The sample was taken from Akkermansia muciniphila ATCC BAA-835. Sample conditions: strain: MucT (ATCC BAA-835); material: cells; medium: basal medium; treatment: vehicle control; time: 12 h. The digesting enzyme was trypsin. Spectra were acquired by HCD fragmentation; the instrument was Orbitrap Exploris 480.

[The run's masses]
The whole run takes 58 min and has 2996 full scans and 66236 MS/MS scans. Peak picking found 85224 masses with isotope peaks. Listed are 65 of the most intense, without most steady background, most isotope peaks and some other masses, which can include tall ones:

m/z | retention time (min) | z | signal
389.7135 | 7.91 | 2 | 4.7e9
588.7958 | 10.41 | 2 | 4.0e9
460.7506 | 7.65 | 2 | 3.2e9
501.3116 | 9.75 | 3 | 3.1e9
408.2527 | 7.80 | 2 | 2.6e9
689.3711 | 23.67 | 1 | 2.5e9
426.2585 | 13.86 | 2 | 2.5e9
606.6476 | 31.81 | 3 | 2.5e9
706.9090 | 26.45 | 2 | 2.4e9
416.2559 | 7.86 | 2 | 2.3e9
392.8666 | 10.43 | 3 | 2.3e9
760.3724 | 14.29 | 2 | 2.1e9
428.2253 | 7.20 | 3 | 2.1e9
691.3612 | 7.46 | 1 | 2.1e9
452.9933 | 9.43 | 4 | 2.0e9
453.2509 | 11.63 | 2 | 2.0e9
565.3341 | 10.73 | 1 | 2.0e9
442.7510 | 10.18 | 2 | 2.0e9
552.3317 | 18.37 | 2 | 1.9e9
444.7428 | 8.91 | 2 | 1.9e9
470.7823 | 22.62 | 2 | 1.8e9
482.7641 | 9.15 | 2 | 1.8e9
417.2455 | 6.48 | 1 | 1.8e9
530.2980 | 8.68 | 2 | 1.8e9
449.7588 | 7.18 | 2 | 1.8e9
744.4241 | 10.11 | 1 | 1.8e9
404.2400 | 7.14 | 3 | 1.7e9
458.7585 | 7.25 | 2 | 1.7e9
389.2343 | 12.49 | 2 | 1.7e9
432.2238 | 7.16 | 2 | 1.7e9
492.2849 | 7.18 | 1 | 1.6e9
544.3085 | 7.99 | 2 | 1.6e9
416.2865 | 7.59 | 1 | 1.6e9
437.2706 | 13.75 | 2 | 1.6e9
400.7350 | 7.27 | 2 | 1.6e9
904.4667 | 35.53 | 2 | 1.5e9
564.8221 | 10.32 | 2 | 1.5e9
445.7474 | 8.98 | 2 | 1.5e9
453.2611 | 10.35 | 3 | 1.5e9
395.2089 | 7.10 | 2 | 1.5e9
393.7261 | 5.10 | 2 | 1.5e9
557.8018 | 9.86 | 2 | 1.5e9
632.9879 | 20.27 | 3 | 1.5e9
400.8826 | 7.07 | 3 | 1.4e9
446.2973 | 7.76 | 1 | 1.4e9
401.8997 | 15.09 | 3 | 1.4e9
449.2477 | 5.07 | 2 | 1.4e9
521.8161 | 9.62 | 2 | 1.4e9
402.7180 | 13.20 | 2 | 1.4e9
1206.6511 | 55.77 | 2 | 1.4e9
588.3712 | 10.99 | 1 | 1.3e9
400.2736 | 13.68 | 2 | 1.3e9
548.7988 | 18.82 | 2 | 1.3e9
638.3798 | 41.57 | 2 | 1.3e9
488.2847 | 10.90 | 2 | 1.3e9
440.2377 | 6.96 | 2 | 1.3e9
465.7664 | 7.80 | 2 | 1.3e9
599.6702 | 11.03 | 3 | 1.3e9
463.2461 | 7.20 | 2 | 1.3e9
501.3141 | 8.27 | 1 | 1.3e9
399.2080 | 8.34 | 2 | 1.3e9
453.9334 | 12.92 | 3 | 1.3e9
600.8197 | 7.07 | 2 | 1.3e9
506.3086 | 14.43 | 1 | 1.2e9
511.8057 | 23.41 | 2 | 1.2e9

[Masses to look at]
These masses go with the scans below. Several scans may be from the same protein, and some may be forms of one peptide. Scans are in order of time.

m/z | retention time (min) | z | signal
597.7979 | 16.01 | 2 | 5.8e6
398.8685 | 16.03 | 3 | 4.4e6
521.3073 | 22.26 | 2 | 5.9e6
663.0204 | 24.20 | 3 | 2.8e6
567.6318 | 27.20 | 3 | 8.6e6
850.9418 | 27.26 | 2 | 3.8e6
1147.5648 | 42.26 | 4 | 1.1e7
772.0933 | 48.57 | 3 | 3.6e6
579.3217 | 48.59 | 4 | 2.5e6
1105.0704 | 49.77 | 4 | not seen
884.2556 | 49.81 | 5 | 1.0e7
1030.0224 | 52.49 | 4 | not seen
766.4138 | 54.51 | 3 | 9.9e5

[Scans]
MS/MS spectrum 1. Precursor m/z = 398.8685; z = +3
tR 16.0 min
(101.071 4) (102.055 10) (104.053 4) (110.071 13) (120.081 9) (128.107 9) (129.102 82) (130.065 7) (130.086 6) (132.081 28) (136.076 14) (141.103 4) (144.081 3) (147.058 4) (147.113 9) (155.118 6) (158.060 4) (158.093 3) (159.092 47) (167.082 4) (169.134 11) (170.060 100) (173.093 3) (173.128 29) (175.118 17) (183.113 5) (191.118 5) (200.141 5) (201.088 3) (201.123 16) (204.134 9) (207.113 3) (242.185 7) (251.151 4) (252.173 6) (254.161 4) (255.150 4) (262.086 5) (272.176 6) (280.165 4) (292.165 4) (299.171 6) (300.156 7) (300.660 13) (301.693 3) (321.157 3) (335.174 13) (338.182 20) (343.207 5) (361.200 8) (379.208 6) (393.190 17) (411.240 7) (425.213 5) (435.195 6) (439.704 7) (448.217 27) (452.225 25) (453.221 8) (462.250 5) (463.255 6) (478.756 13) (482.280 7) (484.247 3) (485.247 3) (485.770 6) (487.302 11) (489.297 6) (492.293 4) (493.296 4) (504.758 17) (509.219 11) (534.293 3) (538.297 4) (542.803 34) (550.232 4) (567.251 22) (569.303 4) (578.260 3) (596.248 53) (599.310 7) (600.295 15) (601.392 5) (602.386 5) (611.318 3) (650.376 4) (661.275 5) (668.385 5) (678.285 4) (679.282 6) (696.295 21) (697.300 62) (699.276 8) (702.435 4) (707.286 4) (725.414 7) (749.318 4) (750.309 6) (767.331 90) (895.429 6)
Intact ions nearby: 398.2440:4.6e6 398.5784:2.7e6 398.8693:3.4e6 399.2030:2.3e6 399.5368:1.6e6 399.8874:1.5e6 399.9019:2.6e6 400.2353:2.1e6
Peptide: WLKAEDNYR
Estimated probability: 99%
Protein: Transketolase central region (Amuc_0886, B2UQI4)
Assignments: immonium E at 102.055, immonium Y at 136.076, y1-NH3 at 158.093, immonium W at 159.092, y1 at 175.118, a2 at 272.176, y2-NH3 at 321.157, y2 at 338.182, parent-NH3(3+) at 393.190, b3-NH3 at 411.240, y3-NH3 at 435.195, y7-NH3(2+) at 439.704, y7(2+) at 448.217, y3 at 452.225, b4-NH3 at 482.280, y8(2+) at 504.758, y4 at 567.251, b5-NH3 at 611.318, y5-H2O at 678.285, y5 at 696.295, y6-H2O at 749.318, y6-NH3 at 750.309, y6 at 767.331, y7 at 895.429

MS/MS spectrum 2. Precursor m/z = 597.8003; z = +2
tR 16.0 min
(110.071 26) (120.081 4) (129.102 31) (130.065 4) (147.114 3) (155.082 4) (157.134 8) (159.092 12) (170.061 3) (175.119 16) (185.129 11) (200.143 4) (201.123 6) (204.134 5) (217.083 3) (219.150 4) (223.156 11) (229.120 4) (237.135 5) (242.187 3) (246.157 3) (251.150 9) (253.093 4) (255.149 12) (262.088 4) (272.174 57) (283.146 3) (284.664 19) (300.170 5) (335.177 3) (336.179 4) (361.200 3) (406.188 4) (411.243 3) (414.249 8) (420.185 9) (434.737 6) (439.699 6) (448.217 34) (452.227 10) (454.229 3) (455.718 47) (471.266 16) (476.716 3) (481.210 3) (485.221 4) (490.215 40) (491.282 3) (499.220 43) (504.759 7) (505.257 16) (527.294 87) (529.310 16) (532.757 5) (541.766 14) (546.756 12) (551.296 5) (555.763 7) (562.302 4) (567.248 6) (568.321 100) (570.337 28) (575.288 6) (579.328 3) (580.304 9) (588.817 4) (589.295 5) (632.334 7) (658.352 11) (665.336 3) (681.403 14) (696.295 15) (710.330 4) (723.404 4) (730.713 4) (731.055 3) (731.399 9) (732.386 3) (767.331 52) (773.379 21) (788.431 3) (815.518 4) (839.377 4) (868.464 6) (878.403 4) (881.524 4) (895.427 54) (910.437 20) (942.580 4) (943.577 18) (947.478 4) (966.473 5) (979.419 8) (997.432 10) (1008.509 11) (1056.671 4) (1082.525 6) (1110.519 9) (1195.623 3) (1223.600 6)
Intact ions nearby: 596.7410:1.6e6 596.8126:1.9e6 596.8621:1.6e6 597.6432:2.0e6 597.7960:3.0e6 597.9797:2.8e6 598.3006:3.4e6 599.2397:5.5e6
Same neutral mass as scan 1, at another charge and at about the same time. Shared peaks include scan 1's y1, y3, y4, y5, y6, y7, y7(2+) and y8(2+).
Peptide: WLKAEDNYR
Estimated probability: 99%
Protein: Transketolase central region (Amuc_0886, B2UQI4)
Assignments: immonium W at 159.092, y1 at 175.119, a2 at 272.174, b2 at 300.170, b3-NH3 at 411.243, y7(2+) at 448.217, y3 at 452.227, y8(2+) at 504.759, y4 at 567.248, y5 at 696.295, y6 at 767.331, y7-NH3 at 878.403, y7 at 895.427, y8 at 1008.509

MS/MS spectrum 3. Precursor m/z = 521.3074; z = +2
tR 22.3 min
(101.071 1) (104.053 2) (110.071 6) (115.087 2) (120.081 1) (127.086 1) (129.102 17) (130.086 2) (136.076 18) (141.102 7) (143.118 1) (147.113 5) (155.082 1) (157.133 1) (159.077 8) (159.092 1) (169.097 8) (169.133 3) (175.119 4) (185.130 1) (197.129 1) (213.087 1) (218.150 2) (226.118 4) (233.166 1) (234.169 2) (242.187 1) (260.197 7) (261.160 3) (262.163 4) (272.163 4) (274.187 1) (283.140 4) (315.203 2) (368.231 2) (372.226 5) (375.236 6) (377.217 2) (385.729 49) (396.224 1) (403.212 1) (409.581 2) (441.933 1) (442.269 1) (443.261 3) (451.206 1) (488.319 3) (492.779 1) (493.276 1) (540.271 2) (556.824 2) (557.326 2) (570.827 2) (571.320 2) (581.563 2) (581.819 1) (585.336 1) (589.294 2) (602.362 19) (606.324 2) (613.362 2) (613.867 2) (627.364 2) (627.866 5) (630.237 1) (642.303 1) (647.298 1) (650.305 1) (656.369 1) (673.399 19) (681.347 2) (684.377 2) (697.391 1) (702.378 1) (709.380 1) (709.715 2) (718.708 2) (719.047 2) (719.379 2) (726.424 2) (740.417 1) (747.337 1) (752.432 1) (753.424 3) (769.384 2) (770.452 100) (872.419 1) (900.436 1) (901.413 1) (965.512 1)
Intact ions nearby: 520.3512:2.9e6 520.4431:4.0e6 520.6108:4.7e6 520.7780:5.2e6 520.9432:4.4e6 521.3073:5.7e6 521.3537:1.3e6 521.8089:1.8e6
Peptide: TGIPANITVR
Estimated probability: 99%
Protein: Transketolase central region (Amuc_0886, B2UQI4)
Assignments: internal-PA-CO at 141.102, b2 at 159.077, internal-PA at 169.097, y1 at 175.119, b3 at 272.163, y2 at 274.187, internal-PAN at 283.140, y3 at 375.236, y7-NH3(2+) at 377.217, y7(2+) at 385.729, internal-IPAN at 396.224, y8(2+) at 442.269, y4 at 488.319, y5-NH3 at 585.336, y5 at 602.362, y6-NH3 at 656.369, y6 at 673.399, y7-NH3 at 753.424, y7 at 770.452

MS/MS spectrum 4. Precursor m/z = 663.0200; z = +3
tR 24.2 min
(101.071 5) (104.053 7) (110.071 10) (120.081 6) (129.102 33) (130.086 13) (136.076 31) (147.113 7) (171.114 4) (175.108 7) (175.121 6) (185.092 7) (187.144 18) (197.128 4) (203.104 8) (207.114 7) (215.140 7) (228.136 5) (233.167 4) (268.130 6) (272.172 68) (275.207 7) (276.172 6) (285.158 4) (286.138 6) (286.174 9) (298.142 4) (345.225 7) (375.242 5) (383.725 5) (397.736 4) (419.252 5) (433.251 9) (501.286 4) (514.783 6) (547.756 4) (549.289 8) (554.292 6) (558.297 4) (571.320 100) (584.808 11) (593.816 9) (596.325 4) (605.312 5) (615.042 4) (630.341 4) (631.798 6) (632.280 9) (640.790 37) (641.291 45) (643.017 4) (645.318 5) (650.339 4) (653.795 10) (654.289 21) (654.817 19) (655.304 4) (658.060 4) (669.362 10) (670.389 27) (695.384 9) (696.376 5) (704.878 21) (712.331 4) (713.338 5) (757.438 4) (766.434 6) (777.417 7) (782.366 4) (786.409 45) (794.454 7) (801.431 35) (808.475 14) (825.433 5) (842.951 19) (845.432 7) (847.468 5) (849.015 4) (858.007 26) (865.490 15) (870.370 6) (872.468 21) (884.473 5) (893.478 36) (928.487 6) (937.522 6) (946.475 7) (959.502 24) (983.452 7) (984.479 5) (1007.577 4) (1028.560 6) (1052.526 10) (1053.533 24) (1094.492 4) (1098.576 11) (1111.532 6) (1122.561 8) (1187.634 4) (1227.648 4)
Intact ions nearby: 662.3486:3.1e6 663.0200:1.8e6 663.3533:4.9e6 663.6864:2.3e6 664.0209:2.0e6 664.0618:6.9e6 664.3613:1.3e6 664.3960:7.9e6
Peptide: TGKHATVVAYSAMVPEAVR
Estimated probability: 99%
Protein: Transketolase central region (Amuc_0886, B2UQI4)
Assignments: immonium M at 104.053, immonium H at 110.071, immonium Y at 136.076, y1 at 175.121, internal-PEA at 298.142, y3 at 345.225, b8(2+) at 397.736, b9(2+) at 433.251, b10(2+) at 514.783, b11-H2O(2+) at 549.289, y5-NH3 at 554.292, b11(2+) at 558.297, y5 at 571.320, b12-H2O(2+) at 584.808, b12(2+) at 593.816, b6 at 596.325, b13-H2O(2+) at 650.339, y6 at 670.389, b7 at 695.384, y13(2+) at 696.376, b8-NH3 at 777.417, b8 at 794.454, y7 at 801.431, b9-H2O at 847.468, b9 at 865.490, y8 at 872.468, y9 at 959.502, b10 at 1028.560, b11-NH3 at 1098.576, y10 at 1122.561

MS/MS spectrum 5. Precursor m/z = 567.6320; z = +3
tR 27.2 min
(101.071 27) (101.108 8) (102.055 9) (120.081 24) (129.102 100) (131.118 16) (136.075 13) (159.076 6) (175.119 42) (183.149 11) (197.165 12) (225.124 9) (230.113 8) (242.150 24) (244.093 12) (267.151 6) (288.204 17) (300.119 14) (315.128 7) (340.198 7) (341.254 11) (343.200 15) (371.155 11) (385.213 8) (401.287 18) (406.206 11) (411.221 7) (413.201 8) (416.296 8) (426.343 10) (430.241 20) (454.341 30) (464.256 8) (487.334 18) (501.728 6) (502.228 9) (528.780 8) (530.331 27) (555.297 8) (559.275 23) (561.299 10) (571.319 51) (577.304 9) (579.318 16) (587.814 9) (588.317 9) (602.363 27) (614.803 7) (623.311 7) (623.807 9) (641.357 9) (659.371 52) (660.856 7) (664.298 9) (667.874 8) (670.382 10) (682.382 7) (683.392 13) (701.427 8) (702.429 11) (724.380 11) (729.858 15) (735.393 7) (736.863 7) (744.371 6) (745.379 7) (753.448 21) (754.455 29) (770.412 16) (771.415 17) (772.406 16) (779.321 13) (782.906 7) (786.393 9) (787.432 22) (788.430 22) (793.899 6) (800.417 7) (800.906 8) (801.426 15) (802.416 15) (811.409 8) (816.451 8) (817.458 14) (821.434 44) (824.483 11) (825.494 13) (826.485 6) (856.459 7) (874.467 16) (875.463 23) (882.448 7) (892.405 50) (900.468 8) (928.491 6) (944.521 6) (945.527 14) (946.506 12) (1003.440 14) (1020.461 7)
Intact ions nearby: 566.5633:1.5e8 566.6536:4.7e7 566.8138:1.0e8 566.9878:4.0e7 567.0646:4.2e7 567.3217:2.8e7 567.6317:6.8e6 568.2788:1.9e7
Relative to scan 4, the neutral mass is about 286.16 Da lighter. The peaks in common include scan 4's y1, y5, y6 and y7. Moved by the same mass: that scan's b9 to 579.318 (b6 here).
Peptide: HATVVAYSAMVPEAVR
Estimated probability: 90%
Protein: Transketolase central region (Amuc_0886, B2UQI4)
Assignments: immonium E at 102.055, immonium Y at 136.075, y1 at 175.119, b8-H2O(2+) at 406.206, y5 at 571.319, b6 at 579.318, y6 at 670.382, b7-H2O at 724.380, y7 at 801.426, b8-H2O at 811.409, b9-H2O at 882.448, b9 at 900.468
Another precursor seems to contribute: KIVLPSDASQEELLR, charge 3, m/z 566.65; its peaks: y2 at 288.204, b3 at 341.254, y3 at 401.287, b4 at 454.341, y4 at 530.331, y5 at 659.371, b7 at 753.448, y6 at 787.432, b8 at 824.483

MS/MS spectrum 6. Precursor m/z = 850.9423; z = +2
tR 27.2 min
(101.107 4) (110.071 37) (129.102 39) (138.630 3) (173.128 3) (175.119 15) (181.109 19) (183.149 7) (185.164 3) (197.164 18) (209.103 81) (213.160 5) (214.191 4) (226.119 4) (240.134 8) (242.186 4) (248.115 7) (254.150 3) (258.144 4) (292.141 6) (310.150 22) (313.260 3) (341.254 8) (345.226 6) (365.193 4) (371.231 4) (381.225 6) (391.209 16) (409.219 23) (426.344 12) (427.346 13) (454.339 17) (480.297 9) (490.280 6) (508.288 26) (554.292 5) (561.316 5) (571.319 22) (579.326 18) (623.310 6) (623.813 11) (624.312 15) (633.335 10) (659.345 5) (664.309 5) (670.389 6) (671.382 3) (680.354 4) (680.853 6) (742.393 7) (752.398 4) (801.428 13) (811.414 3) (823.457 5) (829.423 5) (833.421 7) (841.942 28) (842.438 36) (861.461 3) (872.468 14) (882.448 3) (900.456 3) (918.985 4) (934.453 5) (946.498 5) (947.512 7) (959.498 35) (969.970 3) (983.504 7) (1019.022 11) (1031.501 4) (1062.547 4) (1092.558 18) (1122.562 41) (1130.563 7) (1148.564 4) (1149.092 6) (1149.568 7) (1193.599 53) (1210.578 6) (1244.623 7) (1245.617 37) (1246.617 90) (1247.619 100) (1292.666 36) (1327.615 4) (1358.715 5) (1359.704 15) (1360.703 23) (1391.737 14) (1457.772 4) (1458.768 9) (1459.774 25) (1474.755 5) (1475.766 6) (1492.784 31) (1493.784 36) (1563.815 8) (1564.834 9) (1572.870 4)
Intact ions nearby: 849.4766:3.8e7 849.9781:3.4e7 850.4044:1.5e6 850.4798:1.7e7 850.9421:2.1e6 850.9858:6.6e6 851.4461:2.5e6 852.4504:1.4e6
The same neutral mass as scan 5, in a different charge state and at about the same time. Recurring here: scan 5's b6, b9, y1, y5, y6 and y7.
Peptide: HATVVAYSAMVPEAVR
Estimated probability: 99%
Protein: Transketolase central region (Amuc_0886, B2UQI4)
Assignments: immonium H at 110.071, y1 at 175.119, a2 at 181.109, b2 at 209.103, b3-H2O at 292.141, b3 at 310.150, y3 at 345.226, internal-ATVV at 371.231, a4 at 381.225, b4-H2O at 391.209, b4 at 409.219, b5-H2O at 490.280, b5 at 508.288, y5-NH3 at 554.292, b6-H2O at 561.316, y5 at 571.319, b6 at 579.326, y6 at 670.389, b7 at 742.393, y7 at 801.428, b8-H2O at 811.414, b8 at 829.423, parent-H2O(2+) at 841.942, parent-H2O(2+) iso1 at 842.438, y8 at 872.468, b9-H2O at 882.448, b9 at 900.456, y9 at 959.498, b10 at 1031.501, y10 at 1122.562, b11 at 1130.563, y11 at 1193.599, y12 at 1292.666, y13 at 1391.737, y14-NH3 at 1475.766, y14 at 1492.784, y14 iso1 at 1493.784, y15 at 1563.815

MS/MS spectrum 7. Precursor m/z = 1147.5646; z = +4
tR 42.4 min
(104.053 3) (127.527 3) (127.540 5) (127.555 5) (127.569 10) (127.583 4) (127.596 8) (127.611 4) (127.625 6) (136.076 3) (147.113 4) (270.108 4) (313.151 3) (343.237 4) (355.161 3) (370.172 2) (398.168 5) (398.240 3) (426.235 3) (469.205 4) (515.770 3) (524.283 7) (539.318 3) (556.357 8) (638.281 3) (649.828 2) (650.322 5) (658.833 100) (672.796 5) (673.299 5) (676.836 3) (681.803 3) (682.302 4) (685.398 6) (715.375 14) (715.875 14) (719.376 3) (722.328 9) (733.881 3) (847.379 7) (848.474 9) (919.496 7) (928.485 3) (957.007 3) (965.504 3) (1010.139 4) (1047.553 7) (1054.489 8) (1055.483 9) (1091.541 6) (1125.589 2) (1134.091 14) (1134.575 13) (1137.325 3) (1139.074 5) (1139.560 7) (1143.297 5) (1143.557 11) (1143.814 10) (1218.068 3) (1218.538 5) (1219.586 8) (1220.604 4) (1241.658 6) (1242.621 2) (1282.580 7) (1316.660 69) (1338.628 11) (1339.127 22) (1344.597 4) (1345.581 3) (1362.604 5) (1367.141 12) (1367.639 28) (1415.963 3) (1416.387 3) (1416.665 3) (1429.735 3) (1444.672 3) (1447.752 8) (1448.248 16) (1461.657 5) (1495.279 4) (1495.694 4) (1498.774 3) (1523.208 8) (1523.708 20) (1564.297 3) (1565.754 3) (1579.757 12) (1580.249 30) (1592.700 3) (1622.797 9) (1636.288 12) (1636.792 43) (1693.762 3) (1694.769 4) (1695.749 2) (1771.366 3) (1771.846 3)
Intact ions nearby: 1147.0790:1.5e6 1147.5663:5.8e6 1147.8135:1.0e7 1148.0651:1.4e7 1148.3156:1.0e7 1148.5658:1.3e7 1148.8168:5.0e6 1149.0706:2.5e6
Peptide: no reliable match

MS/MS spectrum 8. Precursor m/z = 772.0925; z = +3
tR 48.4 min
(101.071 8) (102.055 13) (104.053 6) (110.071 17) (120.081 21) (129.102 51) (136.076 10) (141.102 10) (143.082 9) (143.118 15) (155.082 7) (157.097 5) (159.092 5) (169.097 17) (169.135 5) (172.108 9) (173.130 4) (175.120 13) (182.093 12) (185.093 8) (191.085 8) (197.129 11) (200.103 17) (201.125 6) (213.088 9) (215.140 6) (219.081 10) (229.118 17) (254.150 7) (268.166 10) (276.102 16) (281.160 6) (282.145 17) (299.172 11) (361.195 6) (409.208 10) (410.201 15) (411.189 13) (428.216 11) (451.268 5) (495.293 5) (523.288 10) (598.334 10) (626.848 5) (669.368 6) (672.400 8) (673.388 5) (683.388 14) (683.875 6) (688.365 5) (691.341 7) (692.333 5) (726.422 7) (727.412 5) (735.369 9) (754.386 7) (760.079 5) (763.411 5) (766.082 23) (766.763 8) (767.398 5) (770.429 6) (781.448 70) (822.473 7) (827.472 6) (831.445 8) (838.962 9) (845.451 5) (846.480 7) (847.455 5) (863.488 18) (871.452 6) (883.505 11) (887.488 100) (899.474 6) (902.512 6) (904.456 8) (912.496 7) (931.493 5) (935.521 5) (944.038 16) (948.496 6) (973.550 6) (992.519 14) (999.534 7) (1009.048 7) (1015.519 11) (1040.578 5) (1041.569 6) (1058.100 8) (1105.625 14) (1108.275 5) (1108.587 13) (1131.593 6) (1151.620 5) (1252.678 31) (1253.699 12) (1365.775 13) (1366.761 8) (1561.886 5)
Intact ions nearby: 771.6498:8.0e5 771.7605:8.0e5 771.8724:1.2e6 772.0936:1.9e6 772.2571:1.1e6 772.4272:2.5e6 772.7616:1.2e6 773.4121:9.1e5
Peptide: QAVEIPDPVIFLEHKFLYR
Estimated probability: 99%
Protein: Transketolase central region (Amuc_0886, B2UQI4)
Assignments: a1 at 101.071, immonium E at 102.055, immonium H at 110.071, immonium F at 120.081, immonium Y at 136.076, internal-PV-CO at 169.135, a2 at 172.108, y1 at 175.120, b2-H2O at 182.093, internal-PD-CO at 185.093, internal-PV at 197.129, b2 at 200.103, internal-VE-CO at 201.125, internal-PD at 213.088, internal-VE at 229.118, b3-H2O at 281.160, b3-NH3 at 282.145, b3 at 299.172, internal-PDPV at 409.208, b4-H2O at 410.201, b4-NH3 at 411.189, b4 at 428.216, y3 at 451.268, b5-H2O at 523.288, y4 at 598.334, y9(2+) at 626.848, y10(2+) at 683.388, y5 at 726.422, b7-H2O at 735.369, parent-H2O(3+) at 766.082, y12(2+) at 781.448, y13(2+) at 838.962, y6 at 863.488, y14(2+) at 887.488, b9-H2O at 931.493, y15-NH3(2+) at 935.521, y15(2+) at 944.038, y7 at 992.519, y16-H2O(2+) at 999.534, y17(2+) at 1058.100, y8 at 1105.625, y9 at 1252.678, y10 at 1365.775, y12 at 1561.886

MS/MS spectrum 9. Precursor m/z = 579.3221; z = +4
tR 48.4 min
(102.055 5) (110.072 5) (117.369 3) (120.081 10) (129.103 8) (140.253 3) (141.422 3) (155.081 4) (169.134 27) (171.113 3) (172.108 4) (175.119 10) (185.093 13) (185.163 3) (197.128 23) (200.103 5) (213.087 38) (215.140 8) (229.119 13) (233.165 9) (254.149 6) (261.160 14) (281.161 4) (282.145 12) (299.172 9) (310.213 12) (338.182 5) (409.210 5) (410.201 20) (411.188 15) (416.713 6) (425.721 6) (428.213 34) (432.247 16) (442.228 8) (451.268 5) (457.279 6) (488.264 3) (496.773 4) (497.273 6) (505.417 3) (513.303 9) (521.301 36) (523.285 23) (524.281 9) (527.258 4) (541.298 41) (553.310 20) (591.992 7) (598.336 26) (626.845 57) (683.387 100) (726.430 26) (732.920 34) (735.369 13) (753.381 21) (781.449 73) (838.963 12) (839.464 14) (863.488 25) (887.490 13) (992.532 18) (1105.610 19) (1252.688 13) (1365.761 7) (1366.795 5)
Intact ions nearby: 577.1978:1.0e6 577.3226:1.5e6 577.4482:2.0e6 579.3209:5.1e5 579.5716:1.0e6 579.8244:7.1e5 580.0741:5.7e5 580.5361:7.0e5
Same neutral mass as scan 8, in a different charge state and at about the same time. The peaks in common include that scan's y8, y9, y9(2+), y10, y10(2+), y12(2+), y13(2+) and y14(2+).
Peptide: QAVEIPDPVIFLEHKFLYR
Estimated probability: 99%
Protein: Transketolase central region (Amuc_0886, B2UQI4)
Assignments: immonium E at 102.055, immonium H at 110.072, immonium F at 120.081, internal-PV-CO at 169.134, internal-AV at 171.113, a2 at 172.108, y1 at 175.119, internal-PD-CO at 185.093, internal-PV at 197.128, b2 at 200.103, internal-PD at 213.087, internal-VE at 229.119, internal-IF-CO at 233.165, internal-IF at 261.160, b3-H2O at 281.161, b3-NH3 at 282.145, b3 at 299.172, internal-PVI at 310.213, y2 at 338.182, internal-PDPV at 409.210, b4-H2O at 410.201, b4-NH3 at 411.188, b4 at 428.213, y6(2+) at 432.247, y3 at 451.268, internal-PVIF at 457.279, y7(2+) at 496.773, a5 at 513.303, y12(3+) at 521.301, b5-H2O at 523.285, internal-FLEH at 527.258, b5 at 541.298, y8(2+) at 553.310, y14(3+) at 591.992, y4 at 598.336, y9(2+) at 626.845, y10(2+) at 683.387, y5 at 726.430, y11(2+) at 732.920, b7-H2O at 735.369, b7 at 753.381, y12(2+) at 781.449, y13(2+) at 838.963, y13(2+) iso1 at 839.464, y6 at 863.488, y14(2+) at 887.490, y7 at 992.532, y8 at 1105.610, y9 at 1252.688, y10 at 1365.761

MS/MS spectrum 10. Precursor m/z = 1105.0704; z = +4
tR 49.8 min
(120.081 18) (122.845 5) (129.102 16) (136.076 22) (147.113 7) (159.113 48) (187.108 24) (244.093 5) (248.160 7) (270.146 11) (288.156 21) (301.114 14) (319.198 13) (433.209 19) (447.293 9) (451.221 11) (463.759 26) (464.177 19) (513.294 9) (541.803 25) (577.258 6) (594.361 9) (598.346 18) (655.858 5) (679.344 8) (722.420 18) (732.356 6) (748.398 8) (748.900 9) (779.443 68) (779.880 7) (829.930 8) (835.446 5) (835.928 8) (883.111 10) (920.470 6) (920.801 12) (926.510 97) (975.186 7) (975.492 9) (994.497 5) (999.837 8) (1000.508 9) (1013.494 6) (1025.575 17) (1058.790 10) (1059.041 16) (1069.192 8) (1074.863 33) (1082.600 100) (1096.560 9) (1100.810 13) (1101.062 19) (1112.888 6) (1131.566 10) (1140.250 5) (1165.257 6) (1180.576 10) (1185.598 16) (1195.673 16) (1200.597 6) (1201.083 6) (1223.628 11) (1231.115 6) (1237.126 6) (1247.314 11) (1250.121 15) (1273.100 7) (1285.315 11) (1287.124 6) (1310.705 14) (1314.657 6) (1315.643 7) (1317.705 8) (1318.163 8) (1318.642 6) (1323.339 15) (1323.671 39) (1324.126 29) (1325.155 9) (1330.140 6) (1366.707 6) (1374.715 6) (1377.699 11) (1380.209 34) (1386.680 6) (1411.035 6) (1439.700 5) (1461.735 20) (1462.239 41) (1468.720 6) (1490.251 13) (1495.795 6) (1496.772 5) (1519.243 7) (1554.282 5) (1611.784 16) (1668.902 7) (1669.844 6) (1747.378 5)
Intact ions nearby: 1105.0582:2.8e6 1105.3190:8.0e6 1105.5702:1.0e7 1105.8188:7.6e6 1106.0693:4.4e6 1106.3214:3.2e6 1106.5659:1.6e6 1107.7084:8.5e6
Peptide: SVTYIDAIHDAQKDLLTEDRDVFLYGQDIGVFGGAFKATK
Estimated probability: 99%
Protein: Transketolase central region (Amuc_0886, B2UQI4)
Assignments: immonium F at 120.081, y1-H2O at 129.102, immonium Y at 136.076, y1 at 147.113, a2 at 159.113, b2 at 187.108, internal-QD at 244.093, y2 at 248.160, b3-H2O at 270.146, b3 at 288.156, internal-GQD at 301.114, y3 at 319.198, b4-H2O at 433.209, y4 at 447.293, b4 at 451.221, y9(2+) at 463.759, internal-YGQD at 464.177, y10(2+) at 513.294, y11(2+) at 541.803, y5 at 594.361, y12(2+) at 598.346, y13(2+) at 655.858, y7 at 722.420, b7-H2O at 732.356, y15(2+) at 748.398, y15(2+) iso1 at 748.900, y8 at 779.443, y16(2+) at 829.930, b15(2+) at 835.928, b24(3+) at 920.470, b24(3+) iso1 at 920.801, y9 at 926.510, b9 at 1000.508, y10 at 1025.575, b28(3+) at 1074.863, y11 at 1082.600, parent-NH3(4+) at 1100.810, parent-NH3(4+) iso1 at 1101.062, b30(3+) at 1131.566, y32(3+) at 1185.598, y12 at 1195.673, b21(2+) at 1200.597, b22(2+) at 1250.121, y35(3+) at 1285.315, y13 at 1310.705, b23(2+) at 1323.671, b24(2+) at 1380.209, y38(3+) at 1411.035, b25(2+) at 1461.735, b25(2+) iso1 at 1462.239, b26(2+) at 1490.251, y15 at 1495.795, b27(2+) at 1554.282, b28(2+) at 1611.784

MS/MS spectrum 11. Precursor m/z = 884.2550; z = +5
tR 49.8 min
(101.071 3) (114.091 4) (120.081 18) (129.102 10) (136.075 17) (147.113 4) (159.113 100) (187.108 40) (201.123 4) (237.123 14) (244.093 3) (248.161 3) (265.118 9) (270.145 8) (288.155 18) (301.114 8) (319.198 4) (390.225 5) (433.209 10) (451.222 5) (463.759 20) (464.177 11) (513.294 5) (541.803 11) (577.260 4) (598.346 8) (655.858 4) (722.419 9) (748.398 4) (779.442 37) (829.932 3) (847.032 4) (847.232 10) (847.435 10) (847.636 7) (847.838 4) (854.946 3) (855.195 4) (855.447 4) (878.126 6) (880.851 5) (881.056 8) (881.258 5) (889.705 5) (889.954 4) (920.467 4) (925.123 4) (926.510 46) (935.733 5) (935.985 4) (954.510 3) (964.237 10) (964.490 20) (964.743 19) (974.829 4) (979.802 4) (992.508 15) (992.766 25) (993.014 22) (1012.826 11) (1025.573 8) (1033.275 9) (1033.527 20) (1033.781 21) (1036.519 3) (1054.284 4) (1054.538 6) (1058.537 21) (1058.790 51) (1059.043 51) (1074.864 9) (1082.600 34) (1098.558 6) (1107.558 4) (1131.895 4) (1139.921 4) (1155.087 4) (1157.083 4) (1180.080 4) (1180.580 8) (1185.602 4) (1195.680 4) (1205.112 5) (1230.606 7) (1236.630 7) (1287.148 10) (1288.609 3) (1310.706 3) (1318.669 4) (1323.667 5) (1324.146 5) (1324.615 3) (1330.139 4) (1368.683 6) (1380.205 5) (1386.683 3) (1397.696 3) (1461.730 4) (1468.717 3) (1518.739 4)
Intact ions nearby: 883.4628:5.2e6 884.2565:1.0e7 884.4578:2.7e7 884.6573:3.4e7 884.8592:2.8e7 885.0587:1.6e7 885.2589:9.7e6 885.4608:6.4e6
Same neutral mass as scan 10, at another charge and at about the same time. The peaks in common include that scan's y11(2+), y12, y12(2+), y13, y13(2+), y15(2+), y16(2+) and y32(3+).
Peptide: SVTYIDAIHDAQKDLLTEDRDVFLYGQDIGVFGGAFKATK
Estimated probability: 90%
Protein: Transketolase central region (Amuc_0886, B2UQI4)
Assignments: immonium Q at 101.071, immonium F at 120.081, y1-H2O at 129.102, immonium Y at 136.075, y1 at 147.113, a2 at 159.113, b2 at 187.108, internal-VT at 201.123, internal-TY-CO at 237.123, internal-QD at 244.093, y2 at 248.161, internal-TY at 265.118, b3-H2O at 270.145, b3 at 288.155, internal-GQD at 301.114, y3 at 319.198, y8(2+) at 390.225, b4-H2O at 433.209, b4 at 451.222, y9(2+) at 463.759, internal-YGQD at 464.177, y10(2+) at 513.294, y11(2+) at 541.803, y12(2+) at 598.346, y13(2+) at 655.858, y7 at 722.419, y15(2+) at 748.398, y8 at 779.442, y16(2+) at 829.932, y38(5+) at 847.032, y38(5+) iso1 at 847.232, y38(5+) iso2 at 847.435, y38(5+) iso3 at 847.636, parent-NH3(5+) at 880.851, parent-NH3(5+) iso1 at 881.056, parent-NH3(5+) iso2 at 881.258, b24(3+) at 920.467, y9 at 926.510, b25(3+) at 974.829, y27(3+) at 992.508, y10 at 1025.573, b27(3+) at 1036.519, y20-NH3(2+) at 1058.537, y20-NH3(2+) iso1 at 1059.043, b28(3+) at 1074.864, y11 at 1082.600, y31(3+) at 1139.921, y32(3+) at 1185.602, y12 at 1195.680, y13 at 1310.706, b23(2+) at 1323.667, b24(2+) at 1380.205, b25(2+) at 1461.730

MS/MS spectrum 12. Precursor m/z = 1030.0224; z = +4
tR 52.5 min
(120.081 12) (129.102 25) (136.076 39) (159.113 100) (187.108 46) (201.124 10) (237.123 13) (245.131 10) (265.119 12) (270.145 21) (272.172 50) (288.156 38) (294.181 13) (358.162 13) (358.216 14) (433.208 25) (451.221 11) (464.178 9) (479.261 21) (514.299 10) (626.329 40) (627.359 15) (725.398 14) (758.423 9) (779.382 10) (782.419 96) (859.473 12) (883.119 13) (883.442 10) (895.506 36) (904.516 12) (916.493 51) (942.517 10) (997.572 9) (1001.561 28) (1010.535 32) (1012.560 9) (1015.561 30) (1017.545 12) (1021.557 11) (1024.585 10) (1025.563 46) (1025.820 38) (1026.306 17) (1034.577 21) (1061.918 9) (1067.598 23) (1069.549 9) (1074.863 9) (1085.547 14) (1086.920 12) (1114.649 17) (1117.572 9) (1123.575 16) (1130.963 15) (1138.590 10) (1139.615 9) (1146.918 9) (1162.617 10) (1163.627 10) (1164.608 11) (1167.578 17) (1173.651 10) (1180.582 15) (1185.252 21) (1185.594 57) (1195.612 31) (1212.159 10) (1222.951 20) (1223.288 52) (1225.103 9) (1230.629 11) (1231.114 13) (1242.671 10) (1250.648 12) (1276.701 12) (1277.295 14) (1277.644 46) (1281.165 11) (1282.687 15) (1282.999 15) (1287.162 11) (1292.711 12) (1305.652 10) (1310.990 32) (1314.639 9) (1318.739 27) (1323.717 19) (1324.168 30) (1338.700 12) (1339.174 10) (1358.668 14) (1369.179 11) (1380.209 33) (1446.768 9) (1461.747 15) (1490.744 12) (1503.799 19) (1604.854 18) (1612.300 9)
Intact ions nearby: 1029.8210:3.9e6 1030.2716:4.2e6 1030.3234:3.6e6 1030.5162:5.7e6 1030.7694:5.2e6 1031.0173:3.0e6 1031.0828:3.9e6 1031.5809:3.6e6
Against scan 11, this peptide measures about 300.18 Da lighter. The peaks in common include that scan's b2, b3, b4, b24(2+), b25(2+) and b28(3+). Moved by the same mass: that scan's y8 to 479.261 (y5 here), y9 to 626.329 (y6 here), y10 to 725.398 (y7 here), y11 to 782.419 (y8 here), y12 to 895.506 (y9 here).
Peptide: SVTYIDAIHDAQKDLLTEDRDVFLYGQDIGVFGGAFK
Estimated probability: 99%
Protein: Transketolase central region (Amuc_0886, B2UQI4)
Assignments: immonium F at 120.081, y1-H2O at 129.102, immonium Y at 136.076, a2 at 159.113, b2 at 187.108, internal-VT at 201.124, internal-TY-CO at 237.123, internal-TY at 265.119, b3-H2O at 270.145, b3 at 288.156, y2 at 294.181, b4-H2O at 433.208, b4 at 451.221, internal-YGQD at 464.178, y5 at 479.261, y6 at 626.329, y7 at 725.398, b14(2+) at 779.382, y8 at 782.419, y9 at 895.506, y10 at 1010.535, b28(3+) at 1074.863, y29(3+) at 1085.547, y11 at 1138.590, y31(3+) at 1146.918, y21(2+) at 1167.578, y32(3+) at 1185.252, y32(3+) iso1 at 1185.594, y12 at 1195.612, y33(3+) at 1222.951, y33(3+) iso1 at 1223.288, y34(3+) at 1277.295, y35(3+) at 1310.990, b12 at 1314.639, y13 at 1358.668, b24(2+) at 1380.209, b25(2+) at 1461.747

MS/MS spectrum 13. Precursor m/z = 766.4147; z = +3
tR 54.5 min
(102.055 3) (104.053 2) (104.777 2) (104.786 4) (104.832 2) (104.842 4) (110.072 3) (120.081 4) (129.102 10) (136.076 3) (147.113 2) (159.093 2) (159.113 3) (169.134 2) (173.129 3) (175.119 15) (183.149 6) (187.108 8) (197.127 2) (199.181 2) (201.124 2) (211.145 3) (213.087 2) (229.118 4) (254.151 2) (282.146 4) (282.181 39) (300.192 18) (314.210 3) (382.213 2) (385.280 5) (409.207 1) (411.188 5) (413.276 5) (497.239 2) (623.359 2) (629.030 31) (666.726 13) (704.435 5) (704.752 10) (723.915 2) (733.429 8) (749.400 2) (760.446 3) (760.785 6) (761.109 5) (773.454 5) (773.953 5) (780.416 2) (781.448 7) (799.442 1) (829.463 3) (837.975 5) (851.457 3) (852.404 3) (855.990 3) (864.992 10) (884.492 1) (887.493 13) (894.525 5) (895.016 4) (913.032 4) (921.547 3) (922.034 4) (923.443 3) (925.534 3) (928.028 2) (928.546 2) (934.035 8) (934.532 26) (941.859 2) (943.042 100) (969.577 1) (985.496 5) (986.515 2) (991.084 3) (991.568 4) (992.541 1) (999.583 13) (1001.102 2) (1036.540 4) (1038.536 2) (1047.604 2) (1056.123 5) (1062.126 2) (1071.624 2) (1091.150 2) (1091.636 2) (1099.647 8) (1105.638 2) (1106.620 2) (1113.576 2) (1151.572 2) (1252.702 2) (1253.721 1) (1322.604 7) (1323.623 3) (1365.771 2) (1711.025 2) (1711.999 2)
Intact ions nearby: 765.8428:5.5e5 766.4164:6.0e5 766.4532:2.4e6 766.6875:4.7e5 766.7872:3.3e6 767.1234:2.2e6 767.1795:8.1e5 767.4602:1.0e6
Relative to scan 8, this peptide measures about 17.03 Da lighter. Recurring here: scan 8's y1, y7, y9, y10, y12(2+) and y14(2+). Moved by the same mass: that scan's b3 to 282.146, b4 to 411.188.
Peptide: [Gln->pyro-Glu]-QAVEIPDPVIFLEHKFLYR
Estimated probability: 90%
Protein: Transketolase central region (Amuc_0886, B2UQI4)
Assignments: immonium E at 102.055, immonium H at 110.072, immonium F at 120.081, immonium Y at 136.076, y1 at 175.119, a3 at 254.151, b3 at 282.146, b4 at 411.188, y11-H2O(2+) at 723.915, y12(2+) at 781.448, y14(2+) at 887.493, y7 at 992.541, y9 at 1252.702, y10 at 1365.771

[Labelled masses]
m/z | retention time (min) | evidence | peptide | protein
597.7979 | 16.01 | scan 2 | WLKAEDNYR | Transketolase central region (B2UQI4)
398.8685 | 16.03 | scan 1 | WLKAEDNYR | Transketolase central region (B2UQI4)
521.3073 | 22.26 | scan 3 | TGIPANITVR | Transketolase central region (B2UQI4)
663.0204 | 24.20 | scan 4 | TGKHATVVAYSAMVPEAVR | Transketolase central region (B2UQI4)
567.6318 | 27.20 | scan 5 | HATVVAYSAMVPEAVR | Transketolase central region (B2UQI4)
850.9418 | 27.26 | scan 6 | HATVVAYSAMVPEAVR | Transketolase central region (B2UQI4)
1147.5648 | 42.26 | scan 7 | unassigned | -
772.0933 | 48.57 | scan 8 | QAVEIPDPVIFLEHKFLYR | Transketolase central region (B2UQI4)
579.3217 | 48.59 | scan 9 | QAVEIPDPVIFLEHKFLYR | Transketolase central region (B2UQI4)
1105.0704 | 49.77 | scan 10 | SVTYIDAIHDAQKDLLTEDRDVFLYGQDIGVFGGAFKATK | Transketolase central region (B2UQI4)
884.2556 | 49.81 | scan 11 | SVTYIDAIHDAQKDLLTEDRDVFLYGQDIGVFGGAFKATK | Transketolase central region (B2UQI4)
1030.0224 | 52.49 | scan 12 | SVTYIDAIHDAQKDLLTEDRDVFLYGQDIGVFGGAFK | Transketolase central region (B2UQI4)
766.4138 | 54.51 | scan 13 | [Gln->pyro-Glu]-QAVEIPDPVIFLEHKFLYR | Transketolase central region (B2UQI4)

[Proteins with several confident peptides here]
- Scans 1, 2, 3, 4, 5, 6, 8, 9, 10, 11, 12 and 13: 7 peptides of Transketolase central region (Amuc_0886, B2UQI4). These scans cover residues 2-41, 103-112, 156-183 and 198-216 of its 324 residues.